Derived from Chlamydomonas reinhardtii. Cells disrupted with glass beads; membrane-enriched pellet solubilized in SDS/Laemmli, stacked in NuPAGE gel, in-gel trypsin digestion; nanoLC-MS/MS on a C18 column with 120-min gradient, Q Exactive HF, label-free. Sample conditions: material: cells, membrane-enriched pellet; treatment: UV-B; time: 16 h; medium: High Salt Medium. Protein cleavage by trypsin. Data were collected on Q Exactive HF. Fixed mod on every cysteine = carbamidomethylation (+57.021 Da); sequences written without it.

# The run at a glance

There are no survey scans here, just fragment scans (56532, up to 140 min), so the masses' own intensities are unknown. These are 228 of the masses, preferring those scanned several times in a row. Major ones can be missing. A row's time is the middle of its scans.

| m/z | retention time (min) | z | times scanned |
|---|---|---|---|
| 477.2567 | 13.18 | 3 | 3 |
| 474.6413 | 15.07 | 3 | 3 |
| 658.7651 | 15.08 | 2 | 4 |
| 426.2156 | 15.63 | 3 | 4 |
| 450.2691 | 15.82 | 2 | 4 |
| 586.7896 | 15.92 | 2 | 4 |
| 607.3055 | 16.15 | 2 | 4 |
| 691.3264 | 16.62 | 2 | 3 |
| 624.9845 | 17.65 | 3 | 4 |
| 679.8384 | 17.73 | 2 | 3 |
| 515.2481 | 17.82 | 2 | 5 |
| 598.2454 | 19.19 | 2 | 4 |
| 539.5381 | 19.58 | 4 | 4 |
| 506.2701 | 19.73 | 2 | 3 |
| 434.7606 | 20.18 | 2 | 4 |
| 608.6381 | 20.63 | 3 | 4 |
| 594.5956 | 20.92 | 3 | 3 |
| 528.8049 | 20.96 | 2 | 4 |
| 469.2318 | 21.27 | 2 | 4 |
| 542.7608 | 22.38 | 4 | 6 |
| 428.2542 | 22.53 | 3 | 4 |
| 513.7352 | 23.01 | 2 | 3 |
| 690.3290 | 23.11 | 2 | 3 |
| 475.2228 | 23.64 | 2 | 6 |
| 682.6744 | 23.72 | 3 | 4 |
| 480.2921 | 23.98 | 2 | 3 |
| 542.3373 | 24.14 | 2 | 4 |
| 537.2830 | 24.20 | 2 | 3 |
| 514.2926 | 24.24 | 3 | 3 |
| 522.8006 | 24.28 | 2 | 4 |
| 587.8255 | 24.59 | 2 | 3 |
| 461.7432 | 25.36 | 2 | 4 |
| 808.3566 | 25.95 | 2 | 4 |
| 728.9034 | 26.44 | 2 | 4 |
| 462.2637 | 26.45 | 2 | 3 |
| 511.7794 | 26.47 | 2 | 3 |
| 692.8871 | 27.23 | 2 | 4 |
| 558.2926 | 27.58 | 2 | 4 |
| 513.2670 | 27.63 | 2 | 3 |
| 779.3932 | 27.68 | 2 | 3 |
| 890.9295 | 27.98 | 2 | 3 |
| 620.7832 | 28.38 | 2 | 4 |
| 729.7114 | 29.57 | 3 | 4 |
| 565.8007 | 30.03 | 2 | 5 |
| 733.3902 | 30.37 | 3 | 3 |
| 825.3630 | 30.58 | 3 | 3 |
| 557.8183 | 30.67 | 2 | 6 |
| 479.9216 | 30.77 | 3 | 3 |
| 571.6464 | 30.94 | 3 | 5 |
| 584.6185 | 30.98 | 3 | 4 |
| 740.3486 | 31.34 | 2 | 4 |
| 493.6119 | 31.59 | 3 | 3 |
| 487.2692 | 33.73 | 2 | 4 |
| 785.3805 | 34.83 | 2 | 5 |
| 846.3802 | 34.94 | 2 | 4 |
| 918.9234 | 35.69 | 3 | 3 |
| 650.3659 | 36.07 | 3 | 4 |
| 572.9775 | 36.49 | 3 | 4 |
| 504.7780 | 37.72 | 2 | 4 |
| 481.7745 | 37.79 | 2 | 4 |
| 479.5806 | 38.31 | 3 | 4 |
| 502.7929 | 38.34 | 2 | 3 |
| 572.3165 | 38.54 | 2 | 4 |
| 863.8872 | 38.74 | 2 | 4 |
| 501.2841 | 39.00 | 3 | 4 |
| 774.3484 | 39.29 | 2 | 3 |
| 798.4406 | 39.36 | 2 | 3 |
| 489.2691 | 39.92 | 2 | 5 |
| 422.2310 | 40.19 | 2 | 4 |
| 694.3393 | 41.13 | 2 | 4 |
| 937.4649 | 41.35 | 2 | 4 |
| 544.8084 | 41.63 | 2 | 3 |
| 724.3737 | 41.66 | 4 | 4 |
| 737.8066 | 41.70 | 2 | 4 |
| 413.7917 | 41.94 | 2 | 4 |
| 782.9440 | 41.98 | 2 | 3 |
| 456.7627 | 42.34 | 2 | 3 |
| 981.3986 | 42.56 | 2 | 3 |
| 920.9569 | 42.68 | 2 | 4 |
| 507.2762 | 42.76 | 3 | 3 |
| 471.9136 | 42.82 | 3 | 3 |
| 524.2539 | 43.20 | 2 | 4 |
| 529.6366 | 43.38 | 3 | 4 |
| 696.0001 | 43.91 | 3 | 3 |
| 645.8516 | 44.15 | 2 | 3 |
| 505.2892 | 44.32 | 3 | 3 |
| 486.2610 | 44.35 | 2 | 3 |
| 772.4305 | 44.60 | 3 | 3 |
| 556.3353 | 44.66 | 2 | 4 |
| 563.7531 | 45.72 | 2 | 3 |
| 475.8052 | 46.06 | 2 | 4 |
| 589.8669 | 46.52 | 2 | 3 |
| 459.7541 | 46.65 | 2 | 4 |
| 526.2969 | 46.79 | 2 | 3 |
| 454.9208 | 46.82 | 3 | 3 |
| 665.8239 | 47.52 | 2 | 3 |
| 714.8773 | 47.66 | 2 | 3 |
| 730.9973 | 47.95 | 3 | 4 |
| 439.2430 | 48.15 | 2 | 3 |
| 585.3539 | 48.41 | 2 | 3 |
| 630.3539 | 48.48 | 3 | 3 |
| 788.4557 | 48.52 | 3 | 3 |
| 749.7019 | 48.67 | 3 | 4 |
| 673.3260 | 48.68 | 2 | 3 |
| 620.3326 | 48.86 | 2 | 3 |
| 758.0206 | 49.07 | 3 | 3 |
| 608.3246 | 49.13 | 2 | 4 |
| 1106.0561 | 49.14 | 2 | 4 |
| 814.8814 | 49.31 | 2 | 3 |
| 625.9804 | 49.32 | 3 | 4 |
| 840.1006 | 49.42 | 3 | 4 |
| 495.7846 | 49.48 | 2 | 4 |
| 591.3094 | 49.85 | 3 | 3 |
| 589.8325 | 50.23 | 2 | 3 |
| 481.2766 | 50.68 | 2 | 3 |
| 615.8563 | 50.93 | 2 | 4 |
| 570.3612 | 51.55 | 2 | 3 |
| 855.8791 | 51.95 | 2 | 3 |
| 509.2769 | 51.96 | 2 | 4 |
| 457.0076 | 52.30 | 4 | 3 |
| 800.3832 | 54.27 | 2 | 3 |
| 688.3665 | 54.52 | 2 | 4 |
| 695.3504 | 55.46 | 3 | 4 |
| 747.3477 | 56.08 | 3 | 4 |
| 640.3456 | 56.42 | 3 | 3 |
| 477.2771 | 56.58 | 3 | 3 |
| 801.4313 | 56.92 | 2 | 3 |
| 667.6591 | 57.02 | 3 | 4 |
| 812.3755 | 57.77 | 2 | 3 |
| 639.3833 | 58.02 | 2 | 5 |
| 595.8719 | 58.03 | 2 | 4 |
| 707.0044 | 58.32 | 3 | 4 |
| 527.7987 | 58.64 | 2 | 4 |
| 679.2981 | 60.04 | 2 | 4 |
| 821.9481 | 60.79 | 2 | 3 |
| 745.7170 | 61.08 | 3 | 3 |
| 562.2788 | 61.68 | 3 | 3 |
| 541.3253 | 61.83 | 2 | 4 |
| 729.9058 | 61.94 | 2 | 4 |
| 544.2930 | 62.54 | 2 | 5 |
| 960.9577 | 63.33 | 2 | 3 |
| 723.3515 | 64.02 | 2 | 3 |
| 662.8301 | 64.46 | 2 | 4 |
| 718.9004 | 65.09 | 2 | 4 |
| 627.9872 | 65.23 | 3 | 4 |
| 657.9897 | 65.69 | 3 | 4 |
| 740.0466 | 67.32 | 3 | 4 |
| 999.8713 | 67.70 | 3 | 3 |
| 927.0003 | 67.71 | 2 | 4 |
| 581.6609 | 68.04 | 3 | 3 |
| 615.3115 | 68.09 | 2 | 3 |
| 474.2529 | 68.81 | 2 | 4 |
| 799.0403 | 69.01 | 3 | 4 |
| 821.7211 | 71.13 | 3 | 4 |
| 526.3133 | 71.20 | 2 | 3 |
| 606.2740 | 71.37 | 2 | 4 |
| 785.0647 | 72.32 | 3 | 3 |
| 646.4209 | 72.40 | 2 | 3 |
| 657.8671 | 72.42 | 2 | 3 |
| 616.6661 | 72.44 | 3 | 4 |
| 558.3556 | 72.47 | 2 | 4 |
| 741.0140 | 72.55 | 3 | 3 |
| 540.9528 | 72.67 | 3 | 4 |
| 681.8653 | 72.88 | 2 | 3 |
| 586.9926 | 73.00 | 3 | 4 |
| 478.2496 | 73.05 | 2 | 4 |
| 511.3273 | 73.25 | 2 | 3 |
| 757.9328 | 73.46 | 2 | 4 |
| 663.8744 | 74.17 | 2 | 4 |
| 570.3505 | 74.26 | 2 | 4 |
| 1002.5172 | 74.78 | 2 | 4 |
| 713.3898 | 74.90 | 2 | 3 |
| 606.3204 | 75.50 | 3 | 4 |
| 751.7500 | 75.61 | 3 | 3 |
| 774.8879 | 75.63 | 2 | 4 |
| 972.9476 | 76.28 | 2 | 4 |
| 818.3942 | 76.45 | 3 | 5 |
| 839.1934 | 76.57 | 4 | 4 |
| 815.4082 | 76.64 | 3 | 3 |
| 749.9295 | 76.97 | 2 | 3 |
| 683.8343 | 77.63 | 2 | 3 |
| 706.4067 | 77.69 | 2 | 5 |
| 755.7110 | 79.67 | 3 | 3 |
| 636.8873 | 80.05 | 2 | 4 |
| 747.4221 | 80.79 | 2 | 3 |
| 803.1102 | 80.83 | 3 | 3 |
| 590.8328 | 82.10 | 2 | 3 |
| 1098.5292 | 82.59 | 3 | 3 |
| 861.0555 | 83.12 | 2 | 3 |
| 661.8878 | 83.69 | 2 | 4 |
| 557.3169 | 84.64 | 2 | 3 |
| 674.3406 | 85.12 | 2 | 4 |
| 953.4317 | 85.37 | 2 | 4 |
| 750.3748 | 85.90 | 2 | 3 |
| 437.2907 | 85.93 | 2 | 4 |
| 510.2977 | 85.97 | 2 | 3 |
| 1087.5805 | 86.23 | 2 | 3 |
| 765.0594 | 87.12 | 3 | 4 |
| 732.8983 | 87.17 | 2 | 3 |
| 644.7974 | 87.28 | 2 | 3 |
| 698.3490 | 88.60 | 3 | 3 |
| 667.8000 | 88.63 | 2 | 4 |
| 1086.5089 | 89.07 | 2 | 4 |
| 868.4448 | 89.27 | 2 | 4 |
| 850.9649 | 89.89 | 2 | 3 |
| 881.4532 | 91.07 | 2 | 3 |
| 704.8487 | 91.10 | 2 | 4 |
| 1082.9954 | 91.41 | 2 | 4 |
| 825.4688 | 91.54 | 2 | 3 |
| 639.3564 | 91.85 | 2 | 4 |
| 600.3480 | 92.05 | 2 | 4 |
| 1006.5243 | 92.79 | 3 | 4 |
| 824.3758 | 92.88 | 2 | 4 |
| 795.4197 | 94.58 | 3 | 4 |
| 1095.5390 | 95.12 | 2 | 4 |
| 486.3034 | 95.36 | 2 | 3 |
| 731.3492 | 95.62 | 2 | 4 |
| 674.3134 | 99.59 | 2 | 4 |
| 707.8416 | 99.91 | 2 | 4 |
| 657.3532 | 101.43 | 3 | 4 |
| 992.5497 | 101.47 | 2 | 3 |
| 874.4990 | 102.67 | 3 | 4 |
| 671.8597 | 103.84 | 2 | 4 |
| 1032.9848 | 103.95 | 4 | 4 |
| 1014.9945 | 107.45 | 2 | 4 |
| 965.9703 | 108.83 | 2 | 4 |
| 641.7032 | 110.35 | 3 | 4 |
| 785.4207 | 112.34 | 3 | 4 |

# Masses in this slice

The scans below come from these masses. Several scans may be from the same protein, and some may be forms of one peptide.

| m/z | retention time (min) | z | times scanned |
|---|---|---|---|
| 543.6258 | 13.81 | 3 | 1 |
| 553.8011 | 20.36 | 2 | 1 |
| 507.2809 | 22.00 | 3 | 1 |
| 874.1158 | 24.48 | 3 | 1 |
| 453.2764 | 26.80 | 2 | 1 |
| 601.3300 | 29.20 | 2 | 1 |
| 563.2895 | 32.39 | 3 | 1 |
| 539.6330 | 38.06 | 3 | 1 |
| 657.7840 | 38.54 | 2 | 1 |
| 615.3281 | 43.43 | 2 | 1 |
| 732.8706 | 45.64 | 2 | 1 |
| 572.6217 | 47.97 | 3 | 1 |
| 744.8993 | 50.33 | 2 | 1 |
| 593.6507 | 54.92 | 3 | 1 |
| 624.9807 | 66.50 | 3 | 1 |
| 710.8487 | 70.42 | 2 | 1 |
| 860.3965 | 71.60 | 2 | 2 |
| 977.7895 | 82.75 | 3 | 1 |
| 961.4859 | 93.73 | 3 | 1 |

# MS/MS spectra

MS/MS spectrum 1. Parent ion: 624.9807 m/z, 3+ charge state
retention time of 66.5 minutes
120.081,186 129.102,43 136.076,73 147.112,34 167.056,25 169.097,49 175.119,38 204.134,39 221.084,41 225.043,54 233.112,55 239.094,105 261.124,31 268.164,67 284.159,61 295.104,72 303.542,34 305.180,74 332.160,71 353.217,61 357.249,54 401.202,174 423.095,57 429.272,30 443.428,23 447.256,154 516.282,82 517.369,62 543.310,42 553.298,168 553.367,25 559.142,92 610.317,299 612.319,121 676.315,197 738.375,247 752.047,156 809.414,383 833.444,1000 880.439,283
Best hit: LAM(+15.99)IACLGFAAQYAATGK (prob. 99%)
Fragment assignments: 120.081 (imm. F); 129.102 (y1-H2O); 136.076 (imm. Y); 147.112 (y1); 204.134 (y2); 261.124 (int(M(+15.99)I)); 268.164 (b3-CH4SO); 305.180 (y3); 332.160 (b3); 447.256 (y5); 516.282 (b5); 610.317 (y6); 612.319 (b6-CH4SO); 676.315 (b6); 738.375 (y7); 809.414 (y8); 880.439 (y9)

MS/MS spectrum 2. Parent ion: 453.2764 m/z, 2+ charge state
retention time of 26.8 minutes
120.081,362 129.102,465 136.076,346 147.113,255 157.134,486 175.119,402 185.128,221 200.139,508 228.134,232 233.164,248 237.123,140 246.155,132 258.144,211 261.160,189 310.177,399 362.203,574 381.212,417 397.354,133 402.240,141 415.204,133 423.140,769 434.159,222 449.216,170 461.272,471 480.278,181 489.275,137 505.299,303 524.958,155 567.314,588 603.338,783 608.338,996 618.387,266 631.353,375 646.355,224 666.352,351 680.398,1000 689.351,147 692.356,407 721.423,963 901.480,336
Best hit: AIIFVNTK (prob. 99%)
Fragment assignments: 120.081 (imm. F); 129.102 (y1-H2O); 147.113 (y1); 157.134 (a2); 185.128 (b2); 362.203 (y3); 461.272 (y4); 608.338 (y5); 721.423 (y6)

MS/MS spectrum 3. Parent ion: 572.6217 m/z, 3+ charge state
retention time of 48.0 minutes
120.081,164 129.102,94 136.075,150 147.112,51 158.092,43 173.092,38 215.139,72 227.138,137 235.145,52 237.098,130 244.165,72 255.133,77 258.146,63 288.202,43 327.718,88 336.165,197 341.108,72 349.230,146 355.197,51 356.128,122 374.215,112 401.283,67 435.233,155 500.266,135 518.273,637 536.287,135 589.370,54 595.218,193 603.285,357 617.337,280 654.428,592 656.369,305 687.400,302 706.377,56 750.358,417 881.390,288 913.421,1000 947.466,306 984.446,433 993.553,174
Best hit: (+27.99)-HAVVTVPAYFNDAQR (prob. 85%); alternatively another sequence or form (prob. 15%)
Fragment assignments: 120.081 (imm. F); 136.075 (imm. Y); 158.092 (y1-NH3); 237.098 (b2); 336.165 (b3); 374.215 (y3); 435.233 (b4); 518.273 (b5-H2O); 536.287 (b5); 603.285 (y5); 617.337 (b6-H2O); 750.358 (y6); 913.421 (y7); 984.446 (y8)

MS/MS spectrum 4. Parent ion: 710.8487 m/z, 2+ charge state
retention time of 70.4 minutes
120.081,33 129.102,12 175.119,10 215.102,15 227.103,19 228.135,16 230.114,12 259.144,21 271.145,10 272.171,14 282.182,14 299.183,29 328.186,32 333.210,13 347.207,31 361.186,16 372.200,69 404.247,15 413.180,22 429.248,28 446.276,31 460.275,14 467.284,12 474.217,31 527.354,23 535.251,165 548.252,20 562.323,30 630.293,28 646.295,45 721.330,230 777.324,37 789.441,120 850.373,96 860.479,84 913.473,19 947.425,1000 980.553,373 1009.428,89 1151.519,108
Best hit: VGLGFPEWYD(-18.01)AGK (prob. 30%); alternatively another sequence or form (prob. 70%)
Fragment assignments: 120.081 (imm. F); 129.102 (a2); 227.103 (int(PE)); 228.135 (int(GLG)); 413.180 (int(PEW)); 474.217 (y8 2+); 535.251 (y5); 721.330 (y6); 850.373 (y7); 947.425 (y8); 1151.519 (y10)

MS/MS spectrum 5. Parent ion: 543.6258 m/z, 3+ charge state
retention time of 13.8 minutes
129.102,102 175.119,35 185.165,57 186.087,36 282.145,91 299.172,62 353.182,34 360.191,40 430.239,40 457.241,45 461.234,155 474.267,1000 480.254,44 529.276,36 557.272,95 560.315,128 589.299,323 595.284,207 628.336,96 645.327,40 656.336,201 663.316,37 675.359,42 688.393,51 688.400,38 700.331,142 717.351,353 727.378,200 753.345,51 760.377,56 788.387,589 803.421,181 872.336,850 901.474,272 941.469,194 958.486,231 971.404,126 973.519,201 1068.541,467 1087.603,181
Best hit: (-17.03)-QGKPYVAVDVKGEQK (prob. 90%)
Fragment assignments: 129.102 (y1-H2O); 461.234 (y4); 529.276 (a5); 557.272 (b5); 656.336 (b6); 688.400 (y6); 727.378 (b7); 803.421 (y7); 941.469 (b9); 973.519 (y9)

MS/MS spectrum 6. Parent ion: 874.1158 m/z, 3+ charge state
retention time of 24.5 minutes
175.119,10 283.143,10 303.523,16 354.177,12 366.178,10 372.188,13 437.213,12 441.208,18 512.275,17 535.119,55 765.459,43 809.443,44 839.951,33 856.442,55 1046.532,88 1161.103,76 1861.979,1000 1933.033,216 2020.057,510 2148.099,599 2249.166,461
Best hit: AAGTATGASAPSPSEEGVGTRPPSLPVR (prob. 90%)
Fragment assignments: 175.119 (y1); 283.143 (b4-H2O); 354.177 (b5-H2O); 372.188 (b5); 765.459 (y7); 1861.979 (y18); 1933.033 (y19); 2020.057 (y20); 2148.099 (y22); 2249.166 (y23)

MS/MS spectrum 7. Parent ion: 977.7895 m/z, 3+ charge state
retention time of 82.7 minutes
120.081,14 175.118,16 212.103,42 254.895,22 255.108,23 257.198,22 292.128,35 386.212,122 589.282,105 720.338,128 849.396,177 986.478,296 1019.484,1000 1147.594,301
Best hit: NPGSQADGSFLGFTEEFKGLENGYPGGR (prob. 90%)
Fragment assignments: 120.081 (imm. F); 175.118 (y1); 212.103 (b2); 292.128 (int(GSF)); 386.212 (y4); 589.282 (y6-NH3); 720.338 (y7); 849.396 (y8); 1019.484 (y10); 1147.594 (y11)

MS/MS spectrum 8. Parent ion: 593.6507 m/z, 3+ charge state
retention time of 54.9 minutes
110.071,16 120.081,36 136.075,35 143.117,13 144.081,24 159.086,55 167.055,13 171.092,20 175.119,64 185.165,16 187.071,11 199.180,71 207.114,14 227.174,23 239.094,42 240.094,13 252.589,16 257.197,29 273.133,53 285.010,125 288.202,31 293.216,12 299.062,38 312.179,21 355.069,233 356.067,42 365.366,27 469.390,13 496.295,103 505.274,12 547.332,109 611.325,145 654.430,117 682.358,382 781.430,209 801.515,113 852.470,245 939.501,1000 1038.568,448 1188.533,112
Best hit: IIGQEEAVSAVADAIHR (prob. 99%)
Fragment assignments: 110.071 (imm. H); 175.119 (y1); 187.071 (int(AD)); 199.180 (a2); 227.174 (b2); 312.179 (y2); 496.295 (y4); 611.325 (y5); 682.358 (y6); 781.430 (y7); 852.470 (y8); 939.501 (y9); 1038.568 (y10)

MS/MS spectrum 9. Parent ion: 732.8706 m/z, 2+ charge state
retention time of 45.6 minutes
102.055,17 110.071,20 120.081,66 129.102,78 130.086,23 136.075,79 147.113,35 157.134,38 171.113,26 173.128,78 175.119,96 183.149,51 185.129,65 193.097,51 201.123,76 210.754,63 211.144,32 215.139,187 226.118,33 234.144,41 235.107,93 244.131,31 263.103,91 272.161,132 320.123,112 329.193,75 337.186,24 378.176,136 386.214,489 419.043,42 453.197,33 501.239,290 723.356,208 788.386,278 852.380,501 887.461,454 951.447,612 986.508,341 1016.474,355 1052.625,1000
Best hit: none found

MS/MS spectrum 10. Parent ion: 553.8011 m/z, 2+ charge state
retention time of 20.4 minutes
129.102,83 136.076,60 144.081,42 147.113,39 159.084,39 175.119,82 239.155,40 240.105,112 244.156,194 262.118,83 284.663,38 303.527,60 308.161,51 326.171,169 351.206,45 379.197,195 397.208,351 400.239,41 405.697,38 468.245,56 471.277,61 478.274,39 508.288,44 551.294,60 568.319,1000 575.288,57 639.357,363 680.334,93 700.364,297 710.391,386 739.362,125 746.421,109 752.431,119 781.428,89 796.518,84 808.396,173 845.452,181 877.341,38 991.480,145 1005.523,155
Best hit: (-17.03)-QLTAAAPAGPAR (prob. 99%)
Fragment assignments: 175.119 (y1); 284.663 (y6 2+); 308.161 (b3-H2O); 326.171 (b3); 379.197 (b4-H2O); 397.208 (b4); 468.245 (b5); 551.294 (y6-NH3); 568.319 (y6); 639.357 (y7); 710.391 (y8); 781.428 (y9)

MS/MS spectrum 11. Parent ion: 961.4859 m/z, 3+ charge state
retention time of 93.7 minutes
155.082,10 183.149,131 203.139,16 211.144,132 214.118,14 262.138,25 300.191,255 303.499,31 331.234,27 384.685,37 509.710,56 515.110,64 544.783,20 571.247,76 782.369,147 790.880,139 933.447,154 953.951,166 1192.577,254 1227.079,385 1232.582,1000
Best hit: GPLDNLADHLADPNHVNFATNGVSIPIA (prob. 60%); alternatively another sequence or form (prob. 40%)
Fragment assignments: 155.082 (b2); 183.149 (int(PL-CO)); 203.139 (y2); 211.144 (int(PL)); 214.118 (int(VN)); 300.191 (y3); 782.369 (b15-NH3 2+); 790.880 (b15 2+); 933.447 (b9); 1227.079 (b24-NH3 2+); 1232.582 (b12)

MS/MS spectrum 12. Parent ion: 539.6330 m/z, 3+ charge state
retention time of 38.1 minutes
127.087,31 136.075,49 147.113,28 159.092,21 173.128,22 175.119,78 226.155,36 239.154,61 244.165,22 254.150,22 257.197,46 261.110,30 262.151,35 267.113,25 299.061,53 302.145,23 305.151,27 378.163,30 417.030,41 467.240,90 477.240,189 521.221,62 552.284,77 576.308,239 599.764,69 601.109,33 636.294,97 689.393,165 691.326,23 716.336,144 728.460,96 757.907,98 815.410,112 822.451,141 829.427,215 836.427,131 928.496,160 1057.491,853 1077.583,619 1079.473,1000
Best hit: KTEIDEIVLVGGSTR (prob. 90%)
Fragment assignments: 175.119 (y1); 477.240 (y5); 576.308 (y6); 689.393 (y7); 829.427 (b7); 928.496 (b8)

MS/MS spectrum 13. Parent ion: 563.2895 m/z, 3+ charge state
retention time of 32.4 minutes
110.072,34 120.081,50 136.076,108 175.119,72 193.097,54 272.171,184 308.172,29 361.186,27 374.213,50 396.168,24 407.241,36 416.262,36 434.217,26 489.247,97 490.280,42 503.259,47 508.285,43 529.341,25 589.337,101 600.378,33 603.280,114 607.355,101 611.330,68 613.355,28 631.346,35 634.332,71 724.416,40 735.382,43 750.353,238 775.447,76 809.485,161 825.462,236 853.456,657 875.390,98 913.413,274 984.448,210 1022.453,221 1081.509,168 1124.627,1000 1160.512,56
Against scan 3, this peptide measures about 28.00 Da lighter. Shared peaks include that scan's y3, y5, y6, y7 and y8. Shifted by that mass: that scan's b3 to 308.172, b4 to 407.241, b5 to 508.285.
Best hit: HAVVTVPAYFNDAQR (prob. 99%)
Fragment assignments: 110.072 (imm. H); 120.081 (imm. F); 136.076 (imm. Y); 175.119 (y1); 308.172 (b3); 374.213 (y3); 407.241 (b4); 489.247 (y4); 490.280 (b5-H2O); 508.285 (b5); 589.337 (b6-H2O); 603.280 (y5); 607.355 (b6); 750.353 (y6); 775.447 (b8); 913.413 (y7); 984.448 (y8); 1081.509 (y9)

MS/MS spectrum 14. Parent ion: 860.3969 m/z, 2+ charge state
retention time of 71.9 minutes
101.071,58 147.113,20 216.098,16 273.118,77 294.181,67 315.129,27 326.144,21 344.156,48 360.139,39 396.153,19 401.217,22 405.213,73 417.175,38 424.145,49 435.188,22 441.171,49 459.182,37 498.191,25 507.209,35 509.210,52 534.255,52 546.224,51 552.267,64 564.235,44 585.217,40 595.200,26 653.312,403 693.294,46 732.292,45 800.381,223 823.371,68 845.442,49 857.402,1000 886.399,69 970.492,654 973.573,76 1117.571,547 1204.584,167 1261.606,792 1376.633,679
Best hit: GSQADGSFLGFTEEFK (prob. 99%)
Fragment assignments: 101.071 (imm. Q); 147.113 (y1); 216.098 (int(SQ)); 273.118 (b3); 294.181 (y2); 315.129 (int(QAD)); 326.144 (b4-H2O); 344.156 (b4); 360.139 (int(TEE)); 405.213 (y3-H2O); 435.188 (int(GFTE)); 441.171 (b5-H2O); 459.182 (b5); 498.191 (b6-H2O); 507.209 (int(FTEE)); 534.255 (y4-H2O); 552.267 (y4); 653.312 (y5); 732.292 (b8-H2O); 800.381 (y6); 823.371 (y15-NH3 2+); 857.402 (y7); 970.492 (y8); 1204.584 (y10); 1261.606 (y11); 1376.633 (y12)

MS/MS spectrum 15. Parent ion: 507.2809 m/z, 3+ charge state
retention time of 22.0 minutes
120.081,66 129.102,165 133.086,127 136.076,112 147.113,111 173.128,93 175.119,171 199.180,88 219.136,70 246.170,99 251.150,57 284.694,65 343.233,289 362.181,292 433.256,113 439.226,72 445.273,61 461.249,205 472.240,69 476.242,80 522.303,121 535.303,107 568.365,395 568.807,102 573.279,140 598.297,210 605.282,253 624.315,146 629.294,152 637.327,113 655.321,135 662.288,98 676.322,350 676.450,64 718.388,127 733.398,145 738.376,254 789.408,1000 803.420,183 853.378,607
Best hit: (-17.03)-QIHVYGDGVPKPVK (prob. 99%)
Fragment assignments: 129.102 (y1-H2O); 136.076 (imm. Y); 147.113 (y1); 284.694 (y5 2+); 343.233 (y3); 362.181 (b3); 433.256 (a4); 461.249 (b4); 624.315 (b5); 853.378 (b8)

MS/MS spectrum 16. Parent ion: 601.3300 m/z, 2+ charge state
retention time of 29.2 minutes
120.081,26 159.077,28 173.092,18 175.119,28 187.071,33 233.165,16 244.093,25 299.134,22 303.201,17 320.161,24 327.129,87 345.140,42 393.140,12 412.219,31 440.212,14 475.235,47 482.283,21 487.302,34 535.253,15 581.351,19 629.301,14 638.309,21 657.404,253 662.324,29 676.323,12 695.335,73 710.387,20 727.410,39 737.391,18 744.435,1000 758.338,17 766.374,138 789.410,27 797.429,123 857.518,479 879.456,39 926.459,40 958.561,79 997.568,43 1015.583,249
Best hit: DAGTISGLNVVR (prob. 99%)
Fragment assignments: 159.077 (a2); 175.119 (y1); 187.071 (b2); 244.093 (b3); 327.129 (b4-H2O); 345.140 (b4); 440.212 (b5-H2O); 487.302 (y4); 657.404 (y6); 727.410 (y7-NH3); 744.435 (y7); 857.518 (y8); 958.561 (y9); 1015.583 (y10)
Probable co-eluting peptide: TAFIAGYGDVGK/2 at m/z 599.81, with 173.092 (b2); 303.201 (y3); 320.161 (b3); 638.309 (y6); 695.335 (y7); 766.374 (y8); 879.456 (y9)

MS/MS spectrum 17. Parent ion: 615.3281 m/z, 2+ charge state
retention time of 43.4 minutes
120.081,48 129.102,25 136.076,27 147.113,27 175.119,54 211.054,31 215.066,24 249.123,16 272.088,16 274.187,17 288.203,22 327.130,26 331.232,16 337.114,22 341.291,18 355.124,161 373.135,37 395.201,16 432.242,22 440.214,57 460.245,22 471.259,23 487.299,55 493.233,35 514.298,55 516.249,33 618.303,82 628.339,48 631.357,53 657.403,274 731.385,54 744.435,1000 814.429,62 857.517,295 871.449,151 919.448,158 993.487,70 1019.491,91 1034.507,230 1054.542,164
Compared with scan 16, this peptide measures about 28.00 Da heavier. The peaks in common include scan 16's y1, y4, y6, y7 and y8. Moved by the same mass: scan 16's b2 to 215.066, b3 to 272.088, b4 to 373.135.
Best hit: (+27.99)-DAGTISGLNVVR (prob. 85%); alternatively another sequence or form (prob. 15%)
Fragment assignments: 175.119 (y1); 215.066 (b2); 272.088 (b3); 274.187 (y2); 355.124 (b4-H2O); 373.135 (b4); 487.299 (y4); 657.403 (y6); 744.435 (y7); 857.517 (y8)

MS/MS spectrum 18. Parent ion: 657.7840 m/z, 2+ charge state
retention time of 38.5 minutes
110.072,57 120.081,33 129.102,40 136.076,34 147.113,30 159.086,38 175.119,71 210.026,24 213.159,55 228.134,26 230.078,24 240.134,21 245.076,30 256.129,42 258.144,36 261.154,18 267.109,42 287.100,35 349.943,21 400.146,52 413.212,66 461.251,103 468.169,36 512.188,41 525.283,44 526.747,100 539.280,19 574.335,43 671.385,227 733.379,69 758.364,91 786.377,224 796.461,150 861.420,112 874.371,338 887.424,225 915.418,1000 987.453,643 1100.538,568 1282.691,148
Best hit: (+27.99)-LRDPFEEHED (prob. 35%); alternatively another sequence or form (prob. 65%)
Fragment assignments: 110.072 (imm. H); 120.081 (imm. F); 245.076 (y2-H2O); 400.146 (y3); 413.212 (b3); 526.747 (b8 2+); 786.377 (b6); 887.424 (a7); 915.418 (b7)

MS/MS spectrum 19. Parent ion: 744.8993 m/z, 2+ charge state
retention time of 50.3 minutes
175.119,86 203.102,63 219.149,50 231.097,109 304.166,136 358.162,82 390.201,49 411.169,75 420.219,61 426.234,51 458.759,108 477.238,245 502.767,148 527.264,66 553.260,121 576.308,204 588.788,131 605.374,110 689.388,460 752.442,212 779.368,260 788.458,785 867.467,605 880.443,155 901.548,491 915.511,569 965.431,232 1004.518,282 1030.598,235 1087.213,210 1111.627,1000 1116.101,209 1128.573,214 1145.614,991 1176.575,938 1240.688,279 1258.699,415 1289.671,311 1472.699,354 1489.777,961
Compared with scan 12, the neutral mass is about 128.09 Da lighter. Shared peaks include that scan's y1, y5, y6 and y7.
Best hit: TEIDEIVLVGGSTR (prob. 99%)
Fragment assignments: 175.119 (y1); 203.102 (a2); 231.097 (b2); 358.162 (int(EID)); 420.219 (y4); 477.238 (y5); 576.308 (y6); 689.388 (y7); 788.458 (y8); 901.548 (y9); 1030.598 (y10); 1128.573 (y11-NH3); 1145.614 (y11); 1240.688 (y12-H2O); 1258.699 (y12)
Probable co-eluting peptide: EAIGDHDFFLVAR/2 at m/z 745.37, with 605.374 (y5); 752.442 (y6); 867.467 (y7); 1176.575 (y10)

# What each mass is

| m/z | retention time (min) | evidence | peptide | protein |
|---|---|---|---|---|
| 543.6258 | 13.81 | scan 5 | (-17.03)-QGKPYVAVDVKGEQK | Uncharacterized protein (A8I7T8) |
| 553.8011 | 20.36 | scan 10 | (-17.03)-QLTAAAPAGPAR | RNA helicase (A0A2K3CQR4) |
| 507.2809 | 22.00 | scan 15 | (-17.03)-QIHVYGDGVPKPVK | RNA helicase (A0A2K3E6J3) |
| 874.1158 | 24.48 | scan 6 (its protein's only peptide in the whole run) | AAGTATGASAPSPSEEGVGTRPPSLPVR | ER membrane protein complex subunit 10 (A0A2K3CXT6) (rests on one peptide) |
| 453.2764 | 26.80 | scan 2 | AIIFVNTK | RNA helicase (A0A2K3CQR4) |
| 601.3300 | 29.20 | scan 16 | DAGTISGLNVVR | Uncharacterized protein (A8I7T8) |
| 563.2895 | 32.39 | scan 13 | HAVVTVPAYFNDAQR | Uncharacterized protein (A8I7T8) |
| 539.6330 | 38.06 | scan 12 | KTEIDEIVLVGGSTR | Uncharacterized protein (A8I7T8) |
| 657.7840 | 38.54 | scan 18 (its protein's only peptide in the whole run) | (+27.99)-LRDPFEEHED (only a guess) | psbN, if the peptide is right (rests on one peptide) |
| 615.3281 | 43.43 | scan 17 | (+27.99)-DAGTISGLNVVR | Uncharacterized protein (A8I7T8) |
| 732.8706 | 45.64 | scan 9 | unknown | - |
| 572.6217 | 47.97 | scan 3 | (+27.99)-HAVVTVPAYFNDAQR | Uncharacterized protein (A8I7T8) |
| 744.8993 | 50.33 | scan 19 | TEIDEIVLVGGSTR | Uncharacterized protein (A8I7T8) |
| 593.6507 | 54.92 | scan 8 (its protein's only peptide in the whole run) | IIGQEEAVSAVADAIHR | Clp R domain-containing protein (A0A2K3D7B7) (rests on one peptide) |
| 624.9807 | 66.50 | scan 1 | LAM(+15.99)IACLGFAAQYAATGK | LhcI-7 |
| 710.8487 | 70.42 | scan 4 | VGLGFPEWYD(-18.01)AGK (only a guess) | LhcI-7, if the peptide is right |
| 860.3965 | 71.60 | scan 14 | GSQADGSFLGFTEEFK | LhcI-7 |
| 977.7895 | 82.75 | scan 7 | NPGSQADGSFLGFTEEFKGLENGYPGGR | LhcI-7 |
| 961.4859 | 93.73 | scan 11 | GPLDNLADHLADPNHVNFATNGVSIPIA (uncertain) | a variant or close relative of LhcI-7, if the peptide is right |

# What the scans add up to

- Scans 1, 7 and 14: 3 peptides of Chlorophyll a-b binding protein, chloroplastic (LhcI-7, Q75VY4). These scans cover residues 141-168 and 196-213 of its 241 residues. Scans 4 and 11 may belong here too.
- Scans 2 and 10: 2 peptides of RNA helicase (CHLRE_17g727700v5, A0A2K3CQR4). These scans cover residues 339-346 and 561-572 of its 826 residues.
- Scans 3, 5, 12, 13, 16, 17 and 19: 5 peptides of Uncharacterized protein (CHLRE_02g080700v5, A8I7T8). These scans cover residues 124-138, 167-181, 186-197 and 353-367 of its 656 residues.